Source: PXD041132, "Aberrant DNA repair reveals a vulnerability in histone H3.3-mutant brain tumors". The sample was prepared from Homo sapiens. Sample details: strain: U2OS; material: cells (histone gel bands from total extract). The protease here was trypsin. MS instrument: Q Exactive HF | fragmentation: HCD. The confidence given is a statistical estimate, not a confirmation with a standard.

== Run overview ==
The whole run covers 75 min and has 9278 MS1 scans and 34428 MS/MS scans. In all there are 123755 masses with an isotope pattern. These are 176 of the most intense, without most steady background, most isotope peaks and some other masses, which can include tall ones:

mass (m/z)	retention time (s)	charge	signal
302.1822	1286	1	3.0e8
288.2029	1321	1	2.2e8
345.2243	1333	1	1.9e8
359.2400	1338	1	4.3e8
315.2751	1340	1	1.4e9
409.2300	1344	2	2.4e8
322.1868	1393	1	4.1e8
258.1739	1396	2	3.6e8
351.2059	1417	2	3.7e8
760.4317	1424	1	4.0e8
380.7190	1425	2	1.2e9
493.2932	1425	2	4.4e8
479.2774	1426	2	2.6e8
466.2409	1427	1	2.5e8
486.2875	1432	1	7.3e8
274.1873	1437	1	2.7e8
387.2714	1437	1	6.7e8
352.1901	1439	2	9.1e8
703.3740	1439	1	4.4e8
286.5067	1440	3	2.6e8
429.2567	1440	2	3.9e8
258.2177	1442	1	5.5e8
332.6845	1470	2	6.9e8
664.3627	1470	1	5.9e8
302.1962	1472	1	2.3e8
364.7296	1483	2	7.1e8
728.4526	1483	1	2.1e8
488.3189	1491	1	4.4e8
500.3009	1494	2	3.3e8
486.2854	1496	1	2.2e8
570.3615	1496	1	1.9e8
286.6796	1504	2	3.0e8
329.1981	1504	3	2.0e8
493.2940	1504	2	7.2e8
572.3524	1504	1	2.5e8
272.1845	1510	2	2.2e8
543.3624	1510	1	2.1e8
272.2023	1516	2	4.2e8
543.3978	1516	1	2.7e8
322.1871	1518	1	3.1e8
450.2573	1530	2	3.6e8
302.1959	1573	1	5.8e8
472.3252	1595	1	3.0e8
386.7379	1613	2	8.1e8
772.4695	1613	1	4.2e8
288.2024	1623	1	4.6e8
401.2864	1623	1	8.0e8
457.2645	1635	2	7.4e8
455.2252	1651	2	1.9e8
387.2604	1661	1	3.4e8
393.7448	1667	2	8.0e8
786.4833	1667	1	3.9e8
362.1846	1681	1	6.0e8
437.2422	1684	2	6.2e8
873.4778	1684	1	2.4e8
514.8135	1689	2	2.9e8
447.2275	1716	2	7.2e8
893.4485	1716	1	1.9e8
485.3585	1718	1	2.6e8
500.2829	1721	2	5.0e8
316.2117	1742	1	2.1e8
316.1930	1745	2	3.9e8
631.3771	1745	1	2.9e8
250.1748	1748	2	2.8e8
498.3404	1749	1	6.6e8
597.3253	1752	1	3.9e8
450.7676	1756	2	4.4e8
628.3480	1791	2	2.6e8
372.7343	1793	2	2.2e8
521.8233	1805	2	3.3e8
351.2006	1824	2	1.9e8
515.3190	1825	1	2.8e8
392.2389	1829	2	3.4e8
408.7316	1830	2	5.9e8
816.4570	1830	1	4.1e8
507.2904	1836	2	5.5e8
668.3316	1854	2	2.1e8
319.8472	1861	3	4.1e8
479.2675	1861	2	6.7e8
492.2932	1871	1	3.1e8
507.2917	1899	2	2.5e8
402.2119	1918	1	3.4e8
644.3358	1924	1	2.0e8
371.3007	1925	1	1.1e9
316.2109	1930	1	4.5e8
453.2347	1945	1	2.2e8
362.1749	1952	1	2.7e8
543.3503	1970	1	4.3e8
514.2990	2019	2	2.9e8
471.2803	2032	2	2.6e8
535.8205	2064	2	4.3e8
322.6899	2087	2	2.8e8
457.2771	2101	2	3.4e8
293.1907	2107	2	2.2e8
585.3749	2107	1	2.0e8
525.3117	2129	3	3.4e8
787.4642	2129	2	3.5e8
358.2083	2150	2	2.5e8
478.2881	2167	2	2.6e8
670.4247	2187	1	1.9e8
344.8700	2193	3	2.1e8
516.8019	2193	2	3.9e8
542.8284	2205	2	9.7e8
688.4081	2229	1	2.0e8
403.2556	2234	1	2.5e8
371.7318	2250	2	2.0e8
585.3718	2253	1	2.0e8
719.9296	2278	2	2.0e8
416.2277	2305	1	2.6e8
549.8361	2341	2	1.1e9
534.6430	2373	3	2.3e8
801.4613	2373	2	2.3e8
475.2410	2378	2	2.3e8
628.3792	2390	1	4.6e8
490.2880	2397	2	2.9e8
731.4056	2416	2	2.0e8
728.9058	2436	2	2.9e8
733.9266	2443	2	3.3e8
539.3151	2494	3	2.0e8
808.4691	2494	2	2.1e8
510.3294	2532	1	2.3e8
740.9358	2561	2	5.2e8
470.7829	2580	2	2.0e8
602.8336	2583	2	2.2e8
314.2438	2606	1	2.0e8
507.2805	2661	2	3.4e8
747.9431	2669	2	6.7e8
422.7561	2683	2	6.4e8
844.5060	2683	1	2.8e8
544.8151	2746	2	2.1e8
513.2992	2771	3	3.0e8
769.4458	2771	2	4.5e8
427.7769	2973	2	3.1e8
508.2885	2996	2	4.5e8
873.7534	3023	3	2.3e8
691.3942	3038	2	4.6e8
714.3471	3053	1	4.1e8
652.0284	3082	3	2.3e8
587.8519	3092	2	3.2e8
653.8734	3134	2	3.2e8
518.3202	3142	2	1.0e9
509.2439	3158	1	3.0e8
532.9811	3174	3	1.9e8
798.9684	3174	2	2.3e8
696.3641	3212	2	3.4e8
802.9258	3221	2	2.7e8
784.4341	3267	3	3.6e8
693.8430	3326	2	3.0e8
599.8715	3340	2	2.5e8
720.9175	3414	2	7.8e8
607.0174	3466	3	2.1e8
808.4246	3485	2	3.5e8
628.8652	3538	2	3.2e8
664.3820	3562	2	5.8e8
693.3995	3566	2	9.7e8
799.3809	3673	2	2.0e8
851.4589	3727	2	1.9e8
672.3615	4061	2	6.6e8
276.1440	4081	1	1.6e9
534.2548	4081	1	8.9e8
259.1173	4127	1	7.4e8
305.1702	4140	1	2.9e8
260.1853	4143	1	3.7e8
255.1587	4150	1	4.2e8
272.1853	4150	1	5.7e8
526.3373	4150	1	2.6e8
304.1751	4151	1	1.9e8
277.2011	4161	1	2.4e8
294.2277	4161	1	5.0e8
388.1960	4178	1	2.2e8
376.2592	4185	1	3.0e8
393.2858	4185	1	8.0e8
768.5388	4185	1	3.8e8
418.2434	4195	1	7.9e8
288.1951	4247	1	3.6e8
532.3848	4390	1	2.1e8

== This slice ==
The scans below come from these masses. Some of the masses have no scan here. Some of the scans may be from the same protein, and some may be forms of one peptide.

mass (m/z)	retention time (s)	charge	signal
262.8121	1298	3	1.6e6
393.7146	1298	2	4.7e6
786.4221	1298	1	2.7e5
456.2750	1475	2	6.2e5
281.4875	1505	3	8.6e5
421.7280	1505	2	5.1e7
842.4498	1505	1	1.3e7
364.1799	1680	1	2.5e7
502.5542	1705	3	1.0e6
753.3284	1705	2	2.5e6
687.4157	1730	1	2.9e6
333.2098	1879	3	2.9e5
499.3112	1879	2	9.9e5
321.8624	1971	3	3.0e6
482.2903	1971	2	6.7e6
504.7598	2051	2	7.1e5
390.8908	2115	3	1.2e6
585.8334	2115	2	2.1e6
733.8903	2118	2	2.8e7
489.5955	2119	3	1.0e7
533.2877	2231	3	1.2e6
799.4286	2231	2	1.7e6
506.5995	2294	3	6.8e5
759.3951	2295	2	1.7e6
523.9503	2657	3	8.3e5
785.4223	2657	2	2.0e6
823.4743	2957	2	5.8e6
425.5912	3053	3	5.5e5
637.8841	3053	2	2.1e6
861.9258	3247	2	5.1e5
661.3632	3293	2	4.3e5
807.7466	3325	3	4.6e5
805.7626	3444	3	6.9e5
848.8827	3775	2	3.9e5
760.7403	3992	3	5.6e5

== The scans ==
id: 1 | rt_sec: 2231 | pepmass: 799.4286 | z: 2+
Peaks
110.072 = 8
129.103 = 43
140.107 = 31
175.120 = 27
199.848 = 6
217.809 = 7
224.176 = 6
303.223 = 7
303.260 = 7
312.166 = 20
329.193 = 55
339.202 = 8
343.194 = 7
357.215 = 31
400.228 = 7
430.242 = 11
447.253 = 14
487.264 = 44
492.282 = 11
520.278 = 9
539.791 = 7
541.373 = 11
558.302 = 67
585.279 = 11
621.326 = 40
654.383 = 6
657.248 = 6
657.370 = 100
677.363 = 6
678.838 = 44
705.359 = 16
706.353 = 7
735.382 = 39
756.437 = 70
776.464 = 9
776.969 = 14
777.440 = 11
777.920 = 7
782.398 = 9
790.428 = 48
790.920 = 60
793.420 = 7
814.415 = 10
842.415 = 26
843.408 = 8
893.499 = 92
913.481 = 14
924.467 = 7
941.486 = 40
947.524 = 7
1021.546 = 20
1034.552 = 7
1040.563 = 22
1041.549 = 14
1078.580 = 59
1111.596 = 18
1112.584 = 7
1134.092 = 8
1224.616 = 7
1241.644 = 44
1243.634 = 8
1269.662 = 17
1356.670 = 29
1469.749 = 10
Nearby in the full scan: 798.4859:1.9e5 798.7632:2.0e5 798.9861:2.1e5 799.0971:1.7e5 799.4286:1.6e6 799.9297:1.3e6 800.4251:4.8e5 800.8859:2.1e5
Top hit: KLDYGQHVVAGTPGR, near certain
Peak annotations: y7 (657.37), y9 (893.50), y8 (756.44), y6 (558.30), prec-NH3(2+) (790.92), y11 (1078.58), y3 (329.19), prec-H2O(2+) (790.43), y5 (487.26), y12 (1241.64), y13(2+) (678.84), b8 (941.49), y12(2+) (621.33), y14(2+) (735.38), b3 (357.22), y13 (1356.67), y1 (175.12), b7 (842.42), b9 (1040.56), y3-NH3 (312.17), b10 (1111.60), b12 (1269.66), b6 (705.36), y9(2+) (447.25), y4 (430.24), a4 (492.28), y14 (1469.75), b4 (520.28), H immonium (110.07), b3-H2O (339.20), y12-NH3 (1224.62), y11(2+) (539.79), b8-NH3 (924.47), b2-H2O (224.18), a6 (677.36)

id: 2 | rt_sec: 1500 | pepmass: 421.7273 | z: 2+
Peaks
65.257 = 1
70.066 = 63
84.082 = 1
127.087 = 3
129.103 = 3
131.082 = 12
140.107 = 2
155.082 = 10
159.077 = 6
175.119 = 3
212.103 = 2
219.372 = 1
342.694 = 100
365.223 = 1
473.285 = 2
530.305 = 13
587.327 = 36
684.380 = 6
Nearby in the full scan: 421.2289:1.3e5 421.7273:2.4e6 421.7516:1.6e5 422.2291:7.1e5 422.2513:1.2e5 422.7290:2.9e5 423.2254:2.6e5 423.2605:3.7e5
Top hit: SAPGGGGK(+56.03)R, very likely
Peak annotations: y7(2+) (342.69), P immonium (70.07), y6 (587.33), y5 (530.31), a2 (131.08), int PG (155.08), y7 (684.38), b2 (159.08), int PG-CO (127.09), y1 (175.12), y4 (473.29), int PGG (212.10)

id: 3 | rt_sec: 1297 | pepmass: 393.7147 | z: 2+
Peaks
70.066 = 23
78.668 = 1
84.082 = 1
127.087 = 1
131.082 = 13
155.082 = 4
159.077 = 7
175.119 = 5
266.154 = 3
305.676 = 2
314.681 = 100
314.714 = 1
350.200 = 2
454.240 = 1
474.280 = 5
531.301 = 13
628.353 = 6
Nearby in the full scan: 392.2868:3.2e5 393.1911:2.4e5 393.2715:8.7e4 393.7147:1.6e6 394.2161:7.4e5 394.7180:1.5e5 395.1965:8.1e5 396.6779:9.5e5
Compared with scan 2, the neutral mass is about 56.03 Da lighter. Shared peaks include scan 2's b2 and y1. Shifted by that mass, divided by the ion's charge: that scan's y5 to 474.28, y6 to 531.30, y7 to 628.35, y7(2+) to 314.68.
Top hit: SAPGGGGKR, near certain
Peak annotations: y7(2+) (314.68), P immonium (70.07), a2 (131.08), y6 (531.30), b2 (159.08), y7 (628.35), y5 (474.28), y1 (175.12), int PG (155.08), y6(2+) (266.15), y8(2+) (350.20), int PG-CO (127.09), int PGGGGK (454.24), K-NH3 immonium (84.08)

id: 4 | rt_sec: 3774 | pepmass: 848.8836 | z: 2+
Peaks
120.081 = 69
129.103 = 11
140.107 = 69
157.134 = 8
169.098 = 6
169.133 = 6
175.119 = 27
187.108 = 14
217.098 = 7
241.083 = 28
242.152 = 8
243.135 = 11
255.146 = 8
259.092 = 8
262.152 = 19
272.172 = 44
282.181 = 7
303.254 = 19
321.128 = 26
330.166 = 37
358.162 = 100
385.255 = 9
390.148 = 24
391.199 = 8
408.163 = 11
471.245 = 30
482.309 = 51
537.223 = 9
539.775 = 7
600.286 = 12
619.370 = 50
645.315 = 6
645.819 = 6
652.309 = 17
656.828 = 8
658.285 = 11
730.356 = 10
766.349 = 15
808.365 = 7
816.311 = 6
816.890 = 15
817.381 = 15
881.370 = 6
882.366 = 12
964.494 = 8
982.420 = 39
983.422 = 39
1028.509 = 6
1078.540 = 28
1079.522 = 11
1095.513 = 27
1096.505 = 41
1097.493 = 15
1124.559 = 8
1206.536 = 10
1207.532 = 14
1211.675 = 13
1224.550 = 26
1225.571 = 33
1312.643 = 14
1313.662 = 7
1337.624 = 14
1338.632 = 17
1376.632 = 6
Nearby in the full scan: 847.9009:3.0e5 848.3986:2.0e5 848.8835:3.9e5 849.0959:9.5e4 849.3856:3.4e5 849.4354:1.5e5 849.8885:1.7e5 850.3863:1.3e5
Top hit: (+42.01)-MFSFNM(+15.99)FDHPIPR, near certain
Peak annotations: F immonium (120.08), y4 (482.31), y5 (619.37), y2 (272.17), y9-CH4SO (1078.54), y1 (175.12), b2 (321.13), b3-H2O (390.15), prec-CH4SO(2+) (816.89), y11-CH4SO (1312.64), b3 (408.16), y3 (385.26), b4-H2O (537.22), y2-NH3 (255.15), y10(2+) M+1 (645.82), b6 (816.31), y8 (1028.51), y11 (1376.63), y10(2+) (645.32)

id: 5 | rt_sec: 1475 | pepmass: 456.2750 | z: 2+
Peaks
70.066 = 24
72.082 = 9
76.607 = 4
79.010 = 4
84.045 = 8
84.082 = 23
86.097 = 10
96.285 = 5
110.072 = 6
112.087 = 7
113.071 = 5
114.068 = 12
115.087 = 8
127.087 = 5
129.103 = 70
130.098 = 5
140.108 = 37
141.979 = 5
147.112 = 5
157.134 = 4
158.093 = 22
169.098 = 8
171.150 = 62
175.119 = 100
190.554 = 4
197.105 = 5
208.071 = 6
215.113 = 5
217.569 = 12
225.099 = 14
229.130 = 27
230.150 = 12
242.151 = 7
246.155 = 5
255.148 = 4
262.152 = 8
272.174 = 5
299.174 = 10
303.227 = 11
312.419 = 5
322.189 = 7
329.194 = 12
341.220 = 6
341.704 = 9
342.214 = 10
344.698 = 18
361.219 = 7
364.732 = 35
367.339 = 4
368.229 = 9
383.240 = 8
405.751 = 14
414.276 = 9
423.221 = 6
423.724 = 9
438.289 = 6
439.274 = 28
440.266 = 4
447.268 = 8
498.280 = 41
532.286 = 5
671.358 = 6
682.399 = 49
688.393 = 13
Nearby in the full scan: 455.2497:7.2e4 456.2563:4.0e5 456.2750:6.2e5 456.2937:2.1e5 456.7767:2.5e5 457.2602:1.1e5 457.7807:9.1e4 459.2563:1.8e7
Top hit: TKK(+56.03)HVSR, very likely
Peak annotations: y1 (175.12), y5 (682.40), y4 (498.28), K-NH3 immonium (84.08), y1-NH3 (158.09), y6(2+) (405.75), b2 (230.15), V immonium (72.08), y5(2+) (341.70), b3 (414.28), y2 (262.15), prec-H2O(2+) (447.27), y3 (361.22), R-NH3 immonium (112.09), H immonium (110.07)

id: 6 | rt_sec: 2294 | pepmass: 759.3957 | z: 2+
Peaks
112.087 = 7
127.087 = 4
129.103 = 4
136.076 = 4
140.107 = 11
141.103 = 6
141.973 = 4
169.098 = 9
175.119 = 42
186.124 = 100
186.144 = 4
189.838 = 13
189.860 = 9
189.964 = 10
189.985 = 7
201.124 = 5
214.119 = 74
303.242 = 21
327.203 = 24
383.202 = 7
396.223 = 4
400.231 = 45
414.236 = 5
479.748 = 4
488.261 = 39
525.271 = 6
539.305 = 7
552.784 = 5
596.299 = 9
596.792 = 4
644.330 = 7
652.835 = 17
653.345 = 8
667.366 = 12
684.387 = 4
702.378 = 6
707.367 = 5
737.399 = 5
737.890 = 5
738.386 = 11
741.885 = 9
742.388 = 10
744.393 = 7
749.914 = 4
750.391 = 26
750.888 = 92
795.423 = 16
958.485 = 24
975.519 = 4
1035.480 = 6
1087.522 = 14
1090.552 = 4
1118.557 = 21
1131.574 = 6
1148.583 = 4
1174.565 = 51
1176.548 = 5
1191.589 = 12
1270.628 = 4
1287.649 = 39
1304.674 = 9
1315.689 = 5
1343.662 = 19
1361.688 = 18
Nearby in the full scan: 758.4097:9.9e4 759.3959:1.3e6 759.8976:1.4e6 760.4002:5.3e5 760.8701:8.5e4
Top hit: NVLSEYQQRPQR, near certain
Peak annotations: a2 (186.12), prec-NH3(2+) (750.89), b2 (214.12), y9-NH3 (1174.57), y3 (400.23), y1 (175.12), y7(2+) (488.26), y10-NH3 (1287.65), prec-H2O(2+) (750.39), y7-NH3 (958.49), b3 (327.20), b9 (1118.56), b11 (1343.66), y10(2+) (652.84), y6-NH3 (795.42), y8-NH3 (1087.52), y5-NH3 (667.37), y9 (1191.59), y10 (1304.67), y9(2+) (596.30), y4-NH3 (539.31), y10-NH3(2+) (644.33), y3-NH3 (383.20), R-NH3 immonium (112.09), y11(2+) (702.38), b5-H2O (525.27), b4 (414.24), y8(2+) (552.78), int LS (201.12), b4-H2O (396.22), y7 (975.52), y5 (684.39), Y immonium (136.08), y7-NH3(2+) (479.75)

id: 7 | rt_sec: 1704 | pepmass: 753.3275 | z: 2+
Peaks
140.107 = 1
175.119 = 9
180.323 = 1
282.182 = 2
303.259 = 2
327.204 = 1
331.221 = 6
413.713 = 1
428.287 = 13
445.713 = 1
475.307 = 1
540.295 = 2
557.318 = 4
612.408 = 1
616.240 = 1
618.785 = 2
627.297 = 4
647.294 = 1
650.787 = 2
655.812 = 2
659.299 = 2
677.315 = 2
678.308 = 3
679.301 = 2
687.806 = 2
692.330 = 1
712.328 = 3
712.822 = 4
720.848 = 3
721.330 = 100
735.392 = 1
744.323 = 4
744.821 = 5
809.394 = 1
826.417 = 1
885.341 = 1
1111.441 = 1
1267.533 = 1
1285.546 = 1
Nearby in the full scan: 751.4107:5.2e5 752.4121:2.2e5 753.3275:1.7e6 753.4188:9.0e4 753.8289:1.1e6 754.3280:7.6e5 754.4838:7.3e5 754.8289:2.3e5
Top hit: MGPSGGEGM(+15.99)EPERR, very likely
Peak annotations: prec-CH4SO(2+) (721.33), y1 (175.12), y2 (331.22), prec-NH3(2+) (744.82), y4 (557.32), prec-H2O(2+) (744.32), y12-CH4SO(2+) (627.30), y13-CH4SO(2+) (655.81), y12-NH3(2+) (650.79), y12(2+) (659.30), y4-NH3 (540.30), y13-NH3(2+) (679.30), y13(2+) (687.81), y7-CH4SO(2+) (413.71), y7(2+) (445.71), b13-CH4SO (1267.53), b7 (616.24), b12-CH4SO (1111.44), y7-CH4SO (826.42), b10-CH4SO (885.34)

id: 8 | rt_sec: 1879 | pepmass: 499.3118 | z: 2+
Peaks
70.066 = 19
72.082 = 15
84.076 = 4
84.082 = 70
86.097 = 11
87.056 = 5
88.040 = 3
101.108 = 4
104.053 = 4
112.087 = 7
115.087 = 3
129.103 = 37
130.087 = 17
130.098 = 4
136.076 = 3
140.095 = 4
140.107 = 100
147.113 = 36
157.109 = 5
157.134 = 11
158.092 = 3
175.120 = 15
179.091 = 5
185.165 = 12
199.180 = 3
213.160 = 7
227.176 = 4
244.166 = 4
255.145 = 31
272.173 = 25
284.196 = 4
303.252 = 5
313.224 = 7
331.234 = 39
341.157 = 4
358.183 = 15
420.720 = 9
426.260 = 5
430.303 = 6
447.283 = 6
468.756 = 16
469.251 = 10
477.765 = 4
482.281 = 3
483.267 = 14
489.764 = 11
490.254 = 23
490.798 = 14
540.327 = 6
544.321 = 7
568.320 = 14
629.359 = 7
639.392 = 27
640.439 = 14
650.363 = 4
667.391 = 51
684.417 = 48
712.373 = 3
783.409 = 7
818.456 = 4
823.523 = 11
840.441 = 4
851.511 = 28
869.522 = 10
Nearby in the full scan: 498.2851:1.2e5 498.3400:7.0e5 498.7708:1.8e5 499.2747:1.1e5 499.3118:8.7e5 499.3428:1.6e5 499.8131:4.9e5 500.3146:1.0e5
Top hit: NSRPLVK(+56.03)K, very likely
Peak annotations: K-NH3 immonium (84.08), b6 (667.39), y2 (331.23), y1-H2O (129.10), y1 (147.11), b7 (851.51), a6 (639.39), P immonium (70.07), y1-NH3 (130.09), b3 (358.18), V immonium (72.08), prec-NH3(2+) (490.80), y5 (640.44), b5 (568.32), L/I immonium (86.10), y2-H2O (313.22), R-NH3 immonium (112.09), y3 (430.30), a5 (540.33), b7(2+) (426.26), a1 (87.06), b6-NH3 (650.36), K immonium (101.11), b3-NH3 (341.16)

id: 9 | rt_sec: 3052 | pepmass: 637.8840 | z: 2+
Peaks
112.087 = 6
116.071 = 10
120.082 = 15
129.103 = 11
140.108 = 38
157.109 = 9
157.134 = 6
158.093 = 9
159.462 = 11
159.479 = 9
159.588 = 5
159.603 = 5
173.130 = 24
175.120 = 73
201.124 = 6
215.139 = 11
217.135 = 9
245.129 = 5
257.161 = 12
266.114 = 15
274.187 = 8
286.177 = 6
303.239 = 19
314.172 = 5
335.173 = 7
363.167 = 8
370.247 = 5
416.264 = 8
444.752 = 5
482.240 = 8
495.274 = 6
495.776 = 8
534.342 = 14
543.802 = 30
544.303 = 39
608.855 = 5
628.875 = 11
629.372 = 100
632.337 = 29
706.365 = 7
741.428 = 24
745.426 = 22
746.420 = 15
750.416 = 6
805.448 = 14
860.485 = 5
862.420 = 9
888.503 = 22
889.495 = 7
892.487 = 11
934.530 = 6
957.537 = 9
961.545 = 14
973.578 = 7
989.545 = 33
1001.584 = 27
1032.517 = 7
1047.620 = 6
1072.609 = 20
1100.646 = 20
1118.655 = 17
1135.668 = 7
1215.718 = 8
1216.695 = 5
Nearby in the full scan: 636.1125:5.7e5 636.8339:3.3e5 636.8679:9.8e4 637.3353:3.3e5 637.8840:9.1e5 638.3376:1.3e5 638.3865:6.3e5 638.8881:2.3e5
Top hit: RALK(+56.03)SEFLVR, very likely
Peak annotations: prec-NH3(2+) (629.37), y1 (175.12), b8 (1001.58), b6 (741.43), b7 (888.50), b9 (1100.65), y9 (1118.66), F immonium (120.08), y4 (534.34), y2-NH3 (257.16), prec-H2O(2+) (628.88), y1-NH3 (158.09), y1-H2O (157.11), y2 (274.19), y8 (1047.62), y7 (934.53), y6 (750.42), R-NH3 immonium (112.09), y3-NH3 (370.25), b7(2+) (444.75)

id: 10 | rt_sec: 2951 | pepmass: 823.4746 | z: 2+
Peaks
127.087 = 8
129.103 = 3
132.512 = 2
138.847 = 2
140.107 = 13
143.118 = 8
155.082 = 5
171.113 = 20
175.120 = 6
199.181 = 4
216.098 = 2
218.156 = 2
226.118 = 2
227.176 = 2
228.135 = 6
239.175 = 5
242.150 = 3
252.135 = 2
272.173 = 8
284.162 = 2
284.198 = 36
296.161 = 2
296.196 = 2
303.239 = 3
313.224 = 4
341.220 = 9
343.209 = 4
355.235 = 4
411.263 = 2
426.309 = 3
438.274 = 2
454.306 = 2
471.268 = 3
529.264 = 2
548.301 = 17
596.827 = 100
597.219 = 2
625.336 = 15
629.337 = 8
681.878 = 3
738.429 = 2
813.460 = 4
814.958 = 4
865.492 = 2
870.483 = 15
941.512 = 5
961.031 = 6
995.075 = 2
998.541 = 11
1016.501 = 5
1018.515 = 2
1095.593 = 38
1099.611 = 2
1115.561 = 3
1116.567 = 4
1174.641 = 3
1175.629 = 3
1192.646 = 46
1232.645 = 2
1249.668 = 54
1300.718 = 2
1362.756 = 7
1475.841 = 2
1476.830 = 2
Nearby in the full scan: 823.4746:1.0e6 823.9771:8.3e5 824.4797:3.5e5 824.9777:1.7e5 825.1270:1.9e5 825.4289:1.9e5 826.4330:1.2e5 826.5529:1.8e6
Top hit: AVLLGPPGAGK(+56.03)GTQAPR, very likely
Peak annotations: y12(2+) (596.83), y13 (1249.67), y12 (1192.65), y11 (1095.59), b3 (284.20), b2 (171.11), y11(2+) (548.30), y13(2+) (625.34), y8 (870.48), y10 (998.54), a2 (143.12), int GP-CO (127.09), y2 (272.17), y6 (629.34), y14 (1362.76), y1 (175.12), int GP (155.08), y9 (941.51), y3 (343.21), int LL-CO (199.18), prec-NH3(2+) (814.96), y7 (813.46), a5 (426.31), int GK(+56.03) (242.15), y4 (471.27), y12-NH3 (1175.63), y14(2+) (681.88), y12-H2O (1174.64), y13-NH3 (1232.65), int LL (227.18), int GPP (252.14), int PGA (226.12), y15 (1475.84), b5 (454.31), y15(2+) (738.43)

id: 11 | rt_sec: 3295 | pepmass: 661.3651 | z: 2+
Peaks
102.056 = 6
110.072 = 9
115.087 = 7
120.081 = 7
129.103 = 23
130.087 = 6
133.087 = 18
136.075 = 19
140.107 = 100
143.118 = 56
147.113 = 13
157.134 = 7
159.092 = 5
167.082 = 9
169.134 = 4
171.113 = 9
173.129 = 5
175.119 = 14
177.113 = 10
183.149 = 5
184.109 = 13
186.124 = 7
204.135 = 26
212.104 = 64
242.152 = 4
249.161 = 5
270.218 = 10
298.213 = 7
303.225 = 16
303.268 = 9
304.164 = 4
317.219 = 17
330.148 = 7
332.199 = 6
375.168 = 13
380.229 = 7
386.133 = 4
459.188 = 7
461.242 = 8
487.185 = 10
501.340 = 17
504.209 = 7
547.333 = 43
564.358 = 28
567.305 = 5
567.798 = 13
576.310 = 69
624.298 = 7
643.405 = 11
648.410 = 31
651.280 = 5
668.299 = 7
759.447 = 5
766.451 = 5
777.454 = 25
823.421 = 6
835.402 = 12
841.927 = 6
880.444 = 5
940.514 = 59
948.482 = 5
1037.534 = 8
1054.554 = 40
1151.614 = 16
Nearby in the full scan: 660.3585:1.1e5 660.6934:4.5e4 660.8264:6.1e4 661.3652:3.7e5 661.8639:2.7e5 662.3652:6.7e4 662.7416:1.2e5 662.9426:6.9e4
Top hit: GIPNYEFK(+56.03)LGK, very likely
Peak annotations: y9(2+) (576.31), int PN (212.10), y7 (940.51), a2 (143.12), y8 (1054.55), y5 (648.41), y2 (204.14), y6 (777.45), y1-H2O (129.10), Y immonium (136.08), y4 (501.34), y3 (317.22), y9 (1151.61), int PNY (375.17), int PN-CO (184.11), y9-NH3(2+) (567.80), y1 (147.11), int PNYEFK(+56.03) (835.40), int K(+56.03)L-CO (270.22), b2 (171.11), int EFK(+56.03) (461.24), y8-NH3 (1037.53), y2-H2O (186.12), y6-H2O(2+) (380.23), int PNYE (504.21), F immonium (120.08), int K(+56.03)L (298.21), int FK(+56.03) (332.20), y1-NH3 (130.09), E immonium (102.06), y6-H2O (759.45), y9-H2O(2+) (567.31), int PNYEF (651.28)

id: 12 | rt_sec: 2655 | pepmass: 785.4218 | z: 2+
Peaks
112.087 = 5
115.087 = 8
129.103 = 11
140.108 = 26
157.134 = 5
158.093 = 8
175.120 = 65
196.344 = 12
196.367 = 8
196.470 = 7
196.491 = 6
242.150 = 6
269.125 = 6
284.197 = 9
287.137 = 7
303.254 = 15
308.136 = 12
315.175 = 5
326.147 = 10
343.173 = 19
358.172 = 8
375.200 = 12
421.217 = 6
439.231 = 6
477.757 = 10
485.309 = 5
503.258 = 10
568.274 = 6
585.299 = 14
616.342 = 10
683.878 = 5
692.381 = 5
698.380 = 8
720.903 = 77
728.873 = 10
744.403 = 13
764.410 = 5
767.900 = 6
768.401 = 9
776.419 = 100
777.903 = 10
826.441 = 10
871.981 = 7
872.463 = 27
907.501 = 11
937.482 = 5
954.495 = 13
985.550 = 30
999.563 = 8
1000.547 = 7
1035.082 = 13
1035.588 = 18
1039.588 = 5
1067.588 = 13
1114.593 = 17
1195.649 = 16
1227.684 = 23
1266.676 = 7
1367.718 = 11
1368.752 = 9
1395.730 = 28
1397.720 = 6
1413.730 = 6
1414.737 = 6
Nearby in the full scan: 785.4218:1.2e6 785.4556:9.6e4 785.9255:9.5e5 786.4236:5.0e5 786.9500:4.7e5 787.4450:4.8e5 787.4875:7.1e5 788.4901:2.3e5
Top hit: EGRLELQQLQAER, near certain
Peak annotations: prec-H2O(2+) (776.42), y12(2+) (720.90), y1 (175.12), y8 (985.55), b12 (1395.73), y7 (872.46), y10 (1227.68), b3 (343.17), y9 (1114.59), b10 (1195.65), b5 (585.30), y6 (744.40), b8 (954.50), b9 (1067.59), y3 (375.20), b8(2+) (477.76), b7 (826.44), b3-NH3 (326.15), y5 (616.34), y4 (503.26), y3-NH3 (358.17), y1-NH3 (158.09), b6 (698.38), b11 (1266.68), y2-NH3 (287.14), int LQ (242.15), b4-NH3 (439.23), b5-NH3 (568.27), a3 (315.18), R-NH3 immonium (112.09), b8-NH3 (937.48), y11-NH3(2+) (683.88), a9 (1039.59), y11(2+) (692.38)

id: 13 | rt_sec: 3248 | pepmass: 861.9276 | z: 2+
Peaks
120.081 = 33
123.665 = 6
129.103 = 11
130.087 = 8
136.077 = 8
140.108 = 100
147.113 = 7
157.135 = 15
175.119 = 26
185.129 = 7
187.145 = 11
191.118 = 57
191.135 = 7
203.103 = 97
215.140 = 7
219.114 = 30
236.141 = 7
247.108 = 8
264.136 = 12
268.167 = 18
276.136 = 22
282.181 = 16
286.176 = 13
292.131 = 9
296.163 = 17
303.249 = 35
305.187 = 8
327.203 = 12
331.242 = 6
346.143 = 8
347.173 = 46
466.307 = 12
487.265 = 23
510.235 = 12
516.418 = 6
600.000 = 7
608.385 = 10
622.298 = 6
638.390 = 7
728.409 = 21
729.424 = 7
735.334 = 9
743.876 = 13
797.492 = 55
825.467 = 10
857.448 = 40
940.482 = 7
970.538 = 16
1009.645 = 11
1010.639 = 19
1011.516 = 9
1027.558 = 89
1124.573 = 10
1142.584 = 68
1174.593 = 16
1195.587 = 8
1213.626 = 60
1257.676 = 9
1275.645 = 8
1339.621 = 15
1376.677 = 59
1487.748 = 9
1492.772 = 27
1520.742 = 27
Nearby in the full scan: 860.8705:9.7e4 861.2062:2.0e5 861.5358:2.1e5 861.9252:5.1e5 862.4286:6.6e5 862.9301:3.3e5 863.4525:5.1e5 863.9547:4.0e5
Top hit: AFQYADGLEQLRGAPS, near certain
Peak annotations: y2 (203.10), y10 (1027.56), y11 (1142.58), y12 (1213.63), y13 (1376.68), a2 (191.12), b3 (347.17), y8 (857.45), F immonium (120.08), b2 (219.11), b14 (1520.74), y5 (487.27), int FQ (276.14), y7 (728.41), y9 (970.54), y14-H2O(2+) (743.88), b4 (510.24), int QY-CO (264.14), y11-H2O (1124.57), int QY (292.13), Y immonium (136.08)

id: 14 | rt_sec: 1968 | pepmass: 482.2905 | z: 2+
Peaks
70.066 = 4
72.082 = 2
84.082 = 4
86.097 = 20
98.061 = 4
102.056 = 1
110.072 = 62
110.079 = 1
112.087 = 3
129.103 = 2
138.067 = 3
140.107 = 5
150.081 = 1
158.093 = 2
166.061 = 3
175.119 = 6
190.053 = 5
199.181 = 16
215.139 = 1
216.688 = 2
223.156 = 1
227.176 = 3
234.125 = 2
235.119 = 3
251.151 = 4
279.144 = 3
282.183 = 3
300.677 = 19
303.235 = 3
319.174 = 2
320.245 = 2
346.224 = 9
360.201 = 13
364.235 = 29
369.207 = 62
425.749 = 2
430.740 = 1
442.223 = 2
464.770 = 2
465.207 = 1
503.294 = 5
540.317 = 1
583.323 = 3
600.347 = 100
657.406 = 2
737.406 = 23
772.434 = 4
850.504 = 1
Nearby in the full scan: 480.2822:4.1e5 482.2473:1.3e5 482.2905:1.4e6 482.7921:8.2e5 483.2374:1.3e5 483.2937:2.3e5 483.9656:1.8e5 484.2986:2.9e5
Top hit: LIHPK(+56.03)SGR, very likely
Peak annotations: y5 (600.35), y6(2+) (369.21), H immonium (110.07), b3 (364.24), y6 (737.41), L/I immonium (86.10), y5(2+) (300.68), a2 (199.18), y6-H2O(2+) (360.20), b3-H2O (346.22), y1 (175.12), y4 (503.29), P immonium (70.07), int IH (251.15), b7-NH3 (772.43), y5-NH3 (583.32), int HP (235.12), int PK(+56.03) (282.18), b2 (227.18), R-NH3 immonium (112.09), y3 (319.17), y7(2+) (425.75), y1-NH3 (158.09), int IH-CO (223.16)

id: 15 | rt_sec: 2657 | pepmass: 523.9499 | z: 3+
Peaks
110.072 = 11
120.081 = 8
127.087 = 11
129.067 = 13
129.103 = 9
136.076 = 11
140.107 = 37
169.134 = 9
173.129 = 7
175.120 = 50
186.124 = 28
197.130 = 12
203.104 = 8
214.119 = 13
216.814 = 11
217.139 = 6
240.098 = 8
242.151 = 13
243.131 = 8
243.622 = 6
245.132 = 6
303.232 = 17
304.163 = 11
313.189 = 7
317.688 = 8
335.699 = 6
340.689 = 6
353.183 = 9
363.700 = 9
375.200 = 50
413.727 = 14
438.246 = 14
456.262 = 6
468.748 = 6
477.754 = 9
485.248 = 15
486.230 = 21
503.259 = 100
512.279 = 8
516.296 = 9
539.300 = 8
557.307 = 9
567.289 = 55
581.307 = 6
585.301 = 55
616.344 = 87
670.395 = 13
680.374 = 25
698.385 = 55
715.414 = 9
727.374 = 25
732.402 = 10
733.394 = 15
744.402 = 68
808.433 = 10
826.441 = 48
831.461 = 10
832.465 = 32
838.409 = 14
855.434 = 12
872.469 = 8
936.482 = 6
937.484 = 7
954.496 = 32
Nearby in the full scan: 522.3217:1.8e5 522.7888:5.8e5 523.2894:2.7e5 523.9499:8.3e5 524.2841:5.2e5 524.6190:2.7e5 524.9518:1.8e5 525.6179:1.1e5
Same neutral mass as scan 12, at another charge and at about the same time. The peaks in common include that scan's b8, b8(2+), y1, y3, y4, y5, y6 and y7.
Top hit: EGRLELQQLQAER, near certain
Peak annotations: y4 (503.26), y5 (616.34), y6 (744.40), b5 (585.30), b6 (698.39), b5-H2O (567.29), y1 (175.12), y3 (375.20), b7 (826.44), b8 (954.50), y6-NH3 (727.37), b6-H2O (680.37), y4-NH3 (486.23), y4-H2O (485.25), b7(2+) (413.73), b4-H2O (438.25), a6 (670.40), int LQ (242.15), y7-NH3 (855.43), y2 (304.16), b7-H2O (808.43), y6-H2O(2+) (363.70), b8(2+) (477.75), a5 (557.31), y7 (872.47), y4-H2O(2+) (243.13), b8-NH3 (937.48), int LQA (313.19), b4 (456.26), b6-H2O(2+) (340.69), b8-H2O(2+) (468.75), y4-NH3(2+) (243.62)

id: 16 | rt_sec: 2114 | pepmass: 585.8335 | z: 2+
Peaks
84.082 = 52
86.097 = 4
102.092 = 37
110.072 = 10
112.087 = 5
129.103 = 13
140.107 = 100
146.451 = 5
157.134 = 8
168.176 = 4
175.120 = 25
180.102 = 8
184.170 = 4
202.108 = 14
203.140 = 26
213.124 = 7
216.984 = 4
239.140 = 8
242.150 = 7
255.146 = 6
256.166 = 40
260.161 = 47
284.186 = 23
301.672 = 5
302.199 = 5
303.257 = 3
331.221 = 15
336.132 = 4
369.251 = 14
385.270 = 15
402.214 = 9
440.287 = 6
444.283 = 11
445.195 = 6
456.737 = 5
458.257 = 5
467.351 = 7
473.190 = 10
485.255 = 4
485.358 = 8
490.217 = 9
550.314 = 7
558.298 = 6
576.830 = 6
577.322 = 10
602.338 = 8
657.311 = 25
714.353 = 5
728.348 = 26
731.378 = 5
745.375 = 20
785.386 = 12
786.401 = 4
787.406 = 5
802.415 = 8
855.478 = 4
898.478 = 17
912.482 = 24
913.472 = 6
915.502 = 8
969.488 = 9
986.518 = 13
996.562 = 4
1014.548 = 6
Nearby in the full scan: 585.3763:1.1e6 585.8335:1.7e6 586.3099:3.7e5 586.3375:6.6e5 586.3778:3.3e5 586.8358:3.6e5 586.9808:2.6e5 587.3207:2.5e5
Top hit: AK(+56.03)LAEAAERR, very likely
Peak annotations: b2 (256.17), y1 (175.12), y8-NH3 (898.48), y2 (331.22), b3 (369.25), y7-NH3 (785.39), prec-NH3(2+) (577.32), y8 (915.50), b2-NH3 (239.14), y5 (602.34), y7 (802.42), y9(2+) (550.31), b4 (440.29), prec-H2O(2+) (576.83), y8(2+) (458.26), y5(2+) (301.67), R-NH3 immonium (112.09), y6 (731.38), y6-NH3 (714.35), b9 (996.56), L/I immonium (86.10)

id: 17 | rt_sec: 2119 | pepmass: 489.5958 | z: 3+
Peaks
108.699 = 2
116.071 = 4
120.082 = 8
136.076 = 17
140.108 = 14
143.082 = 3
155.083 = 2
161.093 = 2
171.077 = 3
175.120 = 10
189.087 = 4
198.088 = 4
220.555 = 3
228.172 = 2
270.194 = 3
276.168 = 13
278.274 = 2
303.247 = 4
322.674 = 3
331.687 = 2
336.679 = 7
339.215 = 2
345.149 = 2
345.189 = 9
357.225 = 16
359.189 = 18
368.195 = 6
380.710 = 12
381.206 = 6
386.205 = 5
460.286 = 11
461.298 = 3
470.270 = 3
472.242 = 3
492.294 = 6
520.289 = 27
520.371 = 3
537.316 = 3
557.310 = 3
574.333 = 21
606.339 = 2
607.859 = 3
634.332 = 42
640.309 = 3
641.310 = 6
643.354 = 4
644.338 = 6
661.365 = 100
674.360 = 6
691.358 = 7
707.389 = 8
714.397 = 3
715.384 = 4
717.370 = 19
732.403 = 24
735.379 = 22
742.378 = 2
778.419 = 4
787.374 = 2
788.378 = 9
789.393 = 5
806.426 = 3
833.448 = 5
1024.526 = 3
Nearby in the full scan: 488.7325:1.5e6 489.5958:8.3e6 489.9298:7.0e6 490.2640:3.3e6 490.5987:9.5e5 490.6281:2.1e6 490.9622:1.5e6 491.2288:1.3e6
Top hit: RLSYNTASNK(+56.03)TR, very likely
Peak annotations: y5 (661.37), b5 (634.33), b4 (520.29), y6 (732.40), b6 (735.38), y4 (574.33), b6-H2O (717.37), b6-H2O(2+) (359.19), Y immonium (136.08), b3 (357.23), y2 (276.17), y3 (460.29), y1 (175.12), a6 (707.39), y5-NH3 (644.34), a4 (492.29), b6(2+) (368.20), b7-NH3 (789.39), y7 (833.45), int SNK(+56.03) (386.21), y5-H2O (643.35), a7 (778.42), b2 (270.19), y4-NH3 (557.31), b7 (806.43), y5-NH3(2+) (322.67), y6-H2O (714.40), a5 (606.34), b3-H2O (339.22)

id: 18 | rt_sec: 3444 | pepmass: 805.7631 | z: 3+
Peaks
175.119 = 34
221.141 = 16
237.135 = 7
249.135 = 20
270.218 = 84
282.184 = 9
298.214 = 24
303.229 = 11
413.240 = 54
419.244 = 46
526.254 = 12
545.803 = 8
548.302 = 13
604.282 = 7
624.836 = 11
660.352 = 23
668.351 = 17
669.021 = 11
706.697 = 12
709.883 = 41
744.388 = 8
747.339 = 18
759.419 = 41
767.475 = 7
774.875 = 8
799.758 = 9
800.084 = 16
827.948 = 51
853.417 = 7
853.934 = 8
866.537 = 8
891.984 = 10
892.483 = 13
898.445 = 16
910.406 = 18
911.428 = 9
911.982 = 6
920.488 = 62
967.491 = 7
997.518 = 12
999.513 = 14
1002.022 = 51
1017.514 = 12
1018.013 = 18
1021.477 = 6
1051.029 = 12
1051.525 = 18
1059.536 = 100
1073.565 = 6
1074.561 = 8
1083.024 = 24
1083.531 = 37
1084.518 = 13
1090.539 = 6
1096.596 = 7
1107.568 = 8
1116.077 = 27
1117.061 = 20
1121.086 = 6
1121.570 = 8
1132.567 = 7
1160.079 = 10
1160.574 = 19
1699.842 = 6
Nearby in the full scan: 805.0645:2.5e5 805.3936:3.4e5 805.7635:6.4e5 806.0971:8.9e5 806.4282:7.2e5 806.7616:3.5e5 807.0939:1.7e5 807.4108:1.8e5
Top hit: K(+56.03)LDYGQHVVAGTPGRVFDMIR, very likely
Peak annotations: y19(2+) (1059.54), a2 (270.22), y17(2+) (920.49), b3 (413.24), y15(2+) (827.95), y18(2+) (1002.02), y3 (419.24), y13(2+) (709.88), y14(2+) (759.42), y1 (175.12), y20(2+) (1116.08), b2 (298.21), y12(2+) (660.35), y19-NH3(2+) M+1 (1051.53), y18(3+) (668.35), b7 (898.45), prec-NH3(3+) (800.08), y16(2+) M+1 (892.48), y19-NH3(2+) (1051.03), b8 (997.52), y19(3+) (706.70), y11(2+) (624.84), y16(2+) (891.98), prec-H2O(3+) (799.76), y20-NH3(2+) (1107.57), y9(2+) (545.80), y20(3+) (744.39), int HV (237.14), b20(2+) (1121.09), y9-NH3 (1073.57), y17-NH3(2+) (911.98)

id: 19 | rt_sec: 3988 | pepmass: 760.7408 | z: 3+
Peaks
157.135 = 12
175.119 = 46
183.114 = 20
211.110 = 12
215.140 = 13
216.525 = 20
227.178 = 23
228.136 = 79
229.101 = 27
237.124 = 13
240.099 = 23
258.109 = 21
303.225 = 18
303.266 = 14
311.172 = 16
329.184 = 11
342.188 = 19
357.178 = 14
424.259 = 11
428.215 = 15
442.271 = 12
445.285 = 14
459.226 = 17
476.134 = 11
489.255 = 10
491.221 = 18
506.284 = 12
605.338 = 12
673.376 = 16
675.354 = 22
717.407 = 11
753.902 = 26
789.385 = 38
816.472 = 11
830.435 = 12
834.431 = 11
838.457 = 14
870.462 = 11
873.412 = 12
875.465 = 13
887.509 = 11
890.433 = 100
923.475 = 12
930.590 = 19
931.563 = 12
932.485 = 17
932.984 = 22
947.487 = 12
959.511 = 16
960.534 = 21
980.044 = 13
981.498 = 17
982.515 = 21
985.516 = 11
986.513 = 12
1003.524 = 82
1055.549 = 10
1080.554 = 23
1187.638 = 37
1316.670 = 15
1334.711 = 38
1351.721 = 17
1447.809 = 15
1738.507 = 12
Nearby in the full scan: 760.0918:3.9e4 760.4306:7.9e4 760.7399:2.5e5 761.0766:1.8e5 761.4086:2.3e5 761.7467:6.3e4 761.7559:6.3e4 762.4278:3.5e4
Top hit: LNITYPMLFK(+56.03)LTNK(+56.03)NSDR, very likely
Peak annotations: y7 (890.43), y8 (1003.52), b2 (228.14), y1 (175.12), y6 (789.39), y10 (1334.71), y9 (1187.64), int PM (229.10), y5 (675.35), int PML (342.19), y4 (491.22), int PMLFK(+56.03) (673.38), int NIT-H2O (311.17), y11 (1447.81), y10-H2O (1316.67), y13(2+) (838.46), int LFK(+56.03) (445.29), int IT (215.14), b2-NH3 (211.11), y8-NH3 (986.51), y7-NH3 (873.41), b5 (605.34), b4 (442.27), b4-H2O (424.26), y8-H2O (985.52), int NIT (329.18), int PMLF (489.26)

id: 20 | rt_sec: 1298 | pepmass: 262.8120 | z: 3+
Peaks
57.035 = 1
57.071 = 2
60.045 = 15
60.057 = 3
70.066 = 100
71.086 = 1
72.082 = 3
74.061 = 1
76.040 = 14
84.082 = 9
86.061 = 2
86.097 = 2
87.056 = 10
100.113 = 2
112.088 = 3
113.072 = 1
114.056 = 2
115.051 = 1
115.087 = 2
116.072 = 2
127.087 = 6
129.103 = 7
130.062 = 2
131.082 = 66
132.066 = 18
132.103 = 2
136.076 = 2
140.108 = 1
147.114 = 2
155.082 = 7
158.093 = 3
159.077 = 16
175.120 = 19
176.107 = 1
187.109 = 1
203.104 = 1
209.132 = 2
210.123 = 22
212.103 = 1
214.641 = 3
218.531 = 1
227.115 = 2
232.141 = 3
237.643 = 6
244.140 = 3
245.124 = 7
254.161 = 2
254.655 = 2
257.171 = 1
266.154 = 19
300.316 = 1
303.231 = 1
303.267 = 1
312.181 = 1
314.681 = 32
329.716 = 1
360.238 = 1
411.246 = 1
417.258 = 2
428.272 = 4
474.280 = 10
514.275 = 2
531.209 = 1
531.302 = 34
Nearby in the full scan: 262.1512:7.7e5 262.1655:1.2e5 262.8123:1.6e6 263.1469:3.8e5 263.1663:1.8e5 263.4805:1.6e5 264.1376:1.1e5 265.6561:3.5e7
Same neutral mass as scan 3, in a different charge state and at about the same time. The peaks in common include that scan's b2, y1, y5, y6, y6(2+) and y7(2+).
Top hit: SAPGGGGKR, near certain
Peak annotations: P immonium (70.07), a2 (131.08), y6 (531.30), y7(2+) (314.68), y7(3+) (210.12), y1 (175.12), y6(2+) (266.15), b2 (159.08), a1 (60.05), int GG-CO (87.06), y5 (474.28), K-NH3 immonium (84.08), int PG (155.08), int PG-CO (127.09), y5(2+) (237.64), y1-NH3 (158.09), R-NH3 immonium (112.09), y6-NH3 (514.28), y4 (417.26), y4(2+) (209.13), y3 (360.24), int GG (115.05), int PGG (212.10)

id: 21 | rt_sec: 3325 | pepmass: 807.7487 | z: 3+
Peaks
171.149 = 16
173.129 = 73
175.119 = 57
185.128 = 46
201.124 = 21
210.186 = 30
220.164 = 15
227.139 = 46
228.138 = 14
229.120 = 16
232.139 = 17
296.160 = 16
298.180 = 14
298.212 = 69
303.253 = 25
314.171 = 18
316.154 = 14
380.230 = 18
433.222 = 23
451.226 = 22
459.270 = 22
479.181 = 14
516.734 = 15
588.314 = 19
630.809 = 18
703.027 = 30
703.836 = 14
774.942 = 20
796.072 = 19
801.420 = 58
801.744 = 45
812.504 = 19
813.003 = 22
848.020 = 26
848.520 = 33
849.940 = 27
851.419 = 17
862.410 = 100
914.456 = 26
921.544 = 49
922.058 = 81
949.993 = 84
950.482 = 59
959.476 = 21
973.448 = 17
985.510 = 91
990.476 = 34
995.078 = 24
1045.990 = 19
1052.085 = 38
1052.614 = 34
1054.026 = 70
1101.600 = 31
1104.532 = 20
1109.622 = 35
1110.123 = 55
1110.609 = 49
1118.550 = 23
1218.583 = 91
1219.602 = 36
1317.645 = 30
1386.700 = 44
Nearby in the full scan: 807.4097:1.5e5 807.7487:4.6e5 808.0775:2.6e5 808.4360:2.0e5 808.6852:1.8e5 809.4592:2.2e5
Top hit: EK(+56.03)HAAEVARDNLAEELEGVAGR with an M+1 precursor, toss-up
Peak annotations: y19(2+) (985.51), y18(2+) (949.99), y20(2+) (1054.03), prec-H2O(3+) (801.42), y1 (175.12), prec-NH3(3+) (801.74), y16(2+) (849.94), y17(2+) (914.46), b3-H2O (433.22), y5 (459.27), b3 (451.23), y9 (959.48), y6 (588.31), b2 (314.17), b11-NH3(2+) (630.81), y2 (232.14), b15-H2O(2+) (851.42), b2-H2O (296.16)

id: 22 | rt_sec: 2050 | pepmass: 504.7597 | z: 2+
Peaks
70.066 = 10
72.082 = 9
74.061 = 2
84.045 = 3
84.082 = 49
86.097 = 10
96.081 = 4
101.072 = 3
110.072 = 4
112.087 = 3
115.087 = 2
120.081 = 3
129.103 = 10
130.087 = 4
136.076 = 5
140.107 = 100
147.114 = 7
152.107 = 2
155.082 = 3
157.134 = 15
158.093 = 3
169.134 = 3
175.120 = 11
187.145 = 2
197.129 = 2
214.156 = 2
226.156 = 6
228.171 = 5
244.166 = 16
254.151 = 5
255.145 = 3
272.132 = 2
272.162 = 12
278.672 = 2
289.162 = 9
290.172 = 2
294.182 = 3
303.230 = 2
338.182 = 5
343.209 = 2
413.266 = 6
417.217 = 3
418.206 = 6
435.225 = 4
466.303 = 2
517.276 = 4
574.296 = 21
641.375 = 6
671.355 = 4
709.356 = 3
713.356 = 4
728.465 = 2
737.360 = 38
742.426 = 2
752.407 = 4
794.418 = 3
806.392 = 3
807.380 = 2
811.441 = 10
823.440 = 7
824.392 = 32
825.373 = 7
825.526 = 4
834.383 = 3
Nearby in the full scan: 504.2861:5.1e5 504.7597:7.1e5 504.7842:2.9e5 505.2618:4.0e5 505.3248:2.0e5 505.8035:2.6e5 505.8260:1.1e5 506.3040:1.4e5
Top hit: K(+56.03)SYGVENR, very likely; or (+56.03)-KSYGVENR, long shot
These differ only in where the modification sits.
Peak annotations (top candidate): y6 (737.36), y7 (824.39), y5 (574.30), a2 (244.17), a1 (157.13), b2 (272.16), y1 (175.12), y2 (289.16), V immonium (72.08), y3 (418.21), Y immonium (136.08), b2-H2O (254.15), b3 (435.23), y4 (517.28), b3-H2O (417.22), R-NH3 immonium (112.09), E-H2O immonium (84.05), y1-NH3 (158.09)

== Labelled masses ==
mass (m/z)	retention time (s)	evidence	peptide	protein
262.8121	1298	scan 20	SAPGGGGKR	LASP1
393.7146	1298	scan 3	SAPGGGGKR	LASP1
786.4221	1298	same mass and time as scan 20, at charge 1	SAPGGGGKR	LASP1
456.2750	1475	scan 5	TKK(+56.03)HVSR	RPL34
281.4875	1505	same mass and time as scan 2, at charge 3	SAPGGGGK(+56.03)R	LASP1
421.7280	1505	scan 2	SAPGGGGK(+56.03)R	LASP1
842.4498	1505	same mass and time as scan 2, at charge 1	SAPGGGGK(+56.03)R	LASP1
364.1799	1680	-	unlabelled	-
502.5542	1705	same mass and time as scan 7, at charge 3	MGPSGGEGM(+15.99)EPERR	LASP1
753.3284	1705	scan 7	MGPSGGEGM(+15.99)EPERR	LASP1
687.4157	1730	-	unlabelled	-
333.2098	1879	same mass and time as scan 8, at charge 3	NSRPLVK(+56.03)K	UFD1
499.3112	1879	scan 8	NSRPLVK(+56.03)K	UFD1
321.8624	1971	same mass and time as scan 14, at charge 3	LIHPK(+56.03)SGR	AK2
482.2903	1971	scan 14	LIHPK(+56.03)SGR	AK2
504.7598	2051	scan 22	K(+56.03)SYGVENR (site uncertain)	GPRC5A
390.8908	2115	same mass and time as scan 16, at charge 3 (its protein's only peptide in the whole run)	AK(+56.03)LAEAAERR	SVIP (rests on one peptide)
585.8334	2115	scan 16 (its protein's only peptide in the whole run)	AK(+56.03)LAEAAERR	SVIP (rests on one peptide)
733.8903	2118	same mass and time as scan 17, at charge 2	RLSYNTASNK(+56.03)TR	RPL34
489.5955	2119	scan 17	RLSYNTASNK(+56.03)TR	RPL34
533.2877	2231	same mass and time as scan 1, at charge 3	KLDYGQHVVAGTPGR	EIF4A3
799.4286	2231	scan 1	KLDYGQHVVAGTPGR	EIF4A3
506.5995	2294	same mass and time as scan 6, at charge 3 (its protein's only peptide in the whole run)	NVLSEYQQRPQR	UPP1 (rests on one peptide)
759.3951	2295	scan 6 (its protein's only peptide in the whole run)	NVLSEYQQRPQR	UPP1 (rests on one peptide)
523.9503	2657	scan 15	EGRLELQQLQAER	NES
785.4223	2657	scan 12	EGRLELQQLQAER	NES
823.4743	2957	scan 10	AVLLGPPGAGK(+56.03)GTQAPR	AK2
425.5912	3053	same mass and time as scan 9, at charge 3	RALK(+56.03)SEFLVR	PURB (or a close relative)
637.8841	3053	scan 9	RALK(+56.03)SEFLVR	PURB (or a close relative)
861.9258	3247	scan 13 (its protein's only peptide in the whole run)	AFQYADGLEQLRGAPS	DOHH (rests on one peptide)
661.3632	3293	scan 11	GIPNYEFK(+56.03)LGK	UFD1
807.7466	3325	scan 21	EK(+56.03)HAAEVARDNLAEELEGVAGR with an M+1 precursor (only a guess)	NES, if the peptide is right
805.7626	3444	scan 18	K(+56.03)LDYGQHVVAGTPGRVFDMIR	EIF4A3
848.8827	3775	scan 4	(+42.01)-MFSFNM(+15.99)FDHPIPR	UFD1
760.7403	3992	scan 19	LNITYPMLFK(+56.03)LTNK(+56.03)NSDR	UFD1

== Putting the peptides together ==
- Scans 1 and 18: 2 peptides of Eukaryotic initiation factor 4A-III (EIF4A3, P38919). These scans cover residues 152-172 of its 411 residues.
- Scans 2, 3, 7 and 20: 2 peptides of LIM and SH3 domain protein 1 (LASP1, Q14847). These scans cover residues 131-144 and 198-206 of its 261 residues.
- Scans 4, 8, 11 and 19: 4 peptides of Ubiquitin recognition factor in ER-associated degradation protein 1 (UFD1, Q92890). These scans cover residues 1-13, 59-76, 257-267 and 273-280 of its 307 residues.
- Scans 5 and 17: 2 peptides of Large ribosomal subunit protein eL34 (RPL34, P49207). These scans cover residues 10-21 and 70-76 of its 117 residues.
- Scans 10 and 14: 2 peptides of Adenylate kinase 2, mitochondrial (AK2, P54819). These scans cover residues 18-34 and 143-150 of its 239 residues.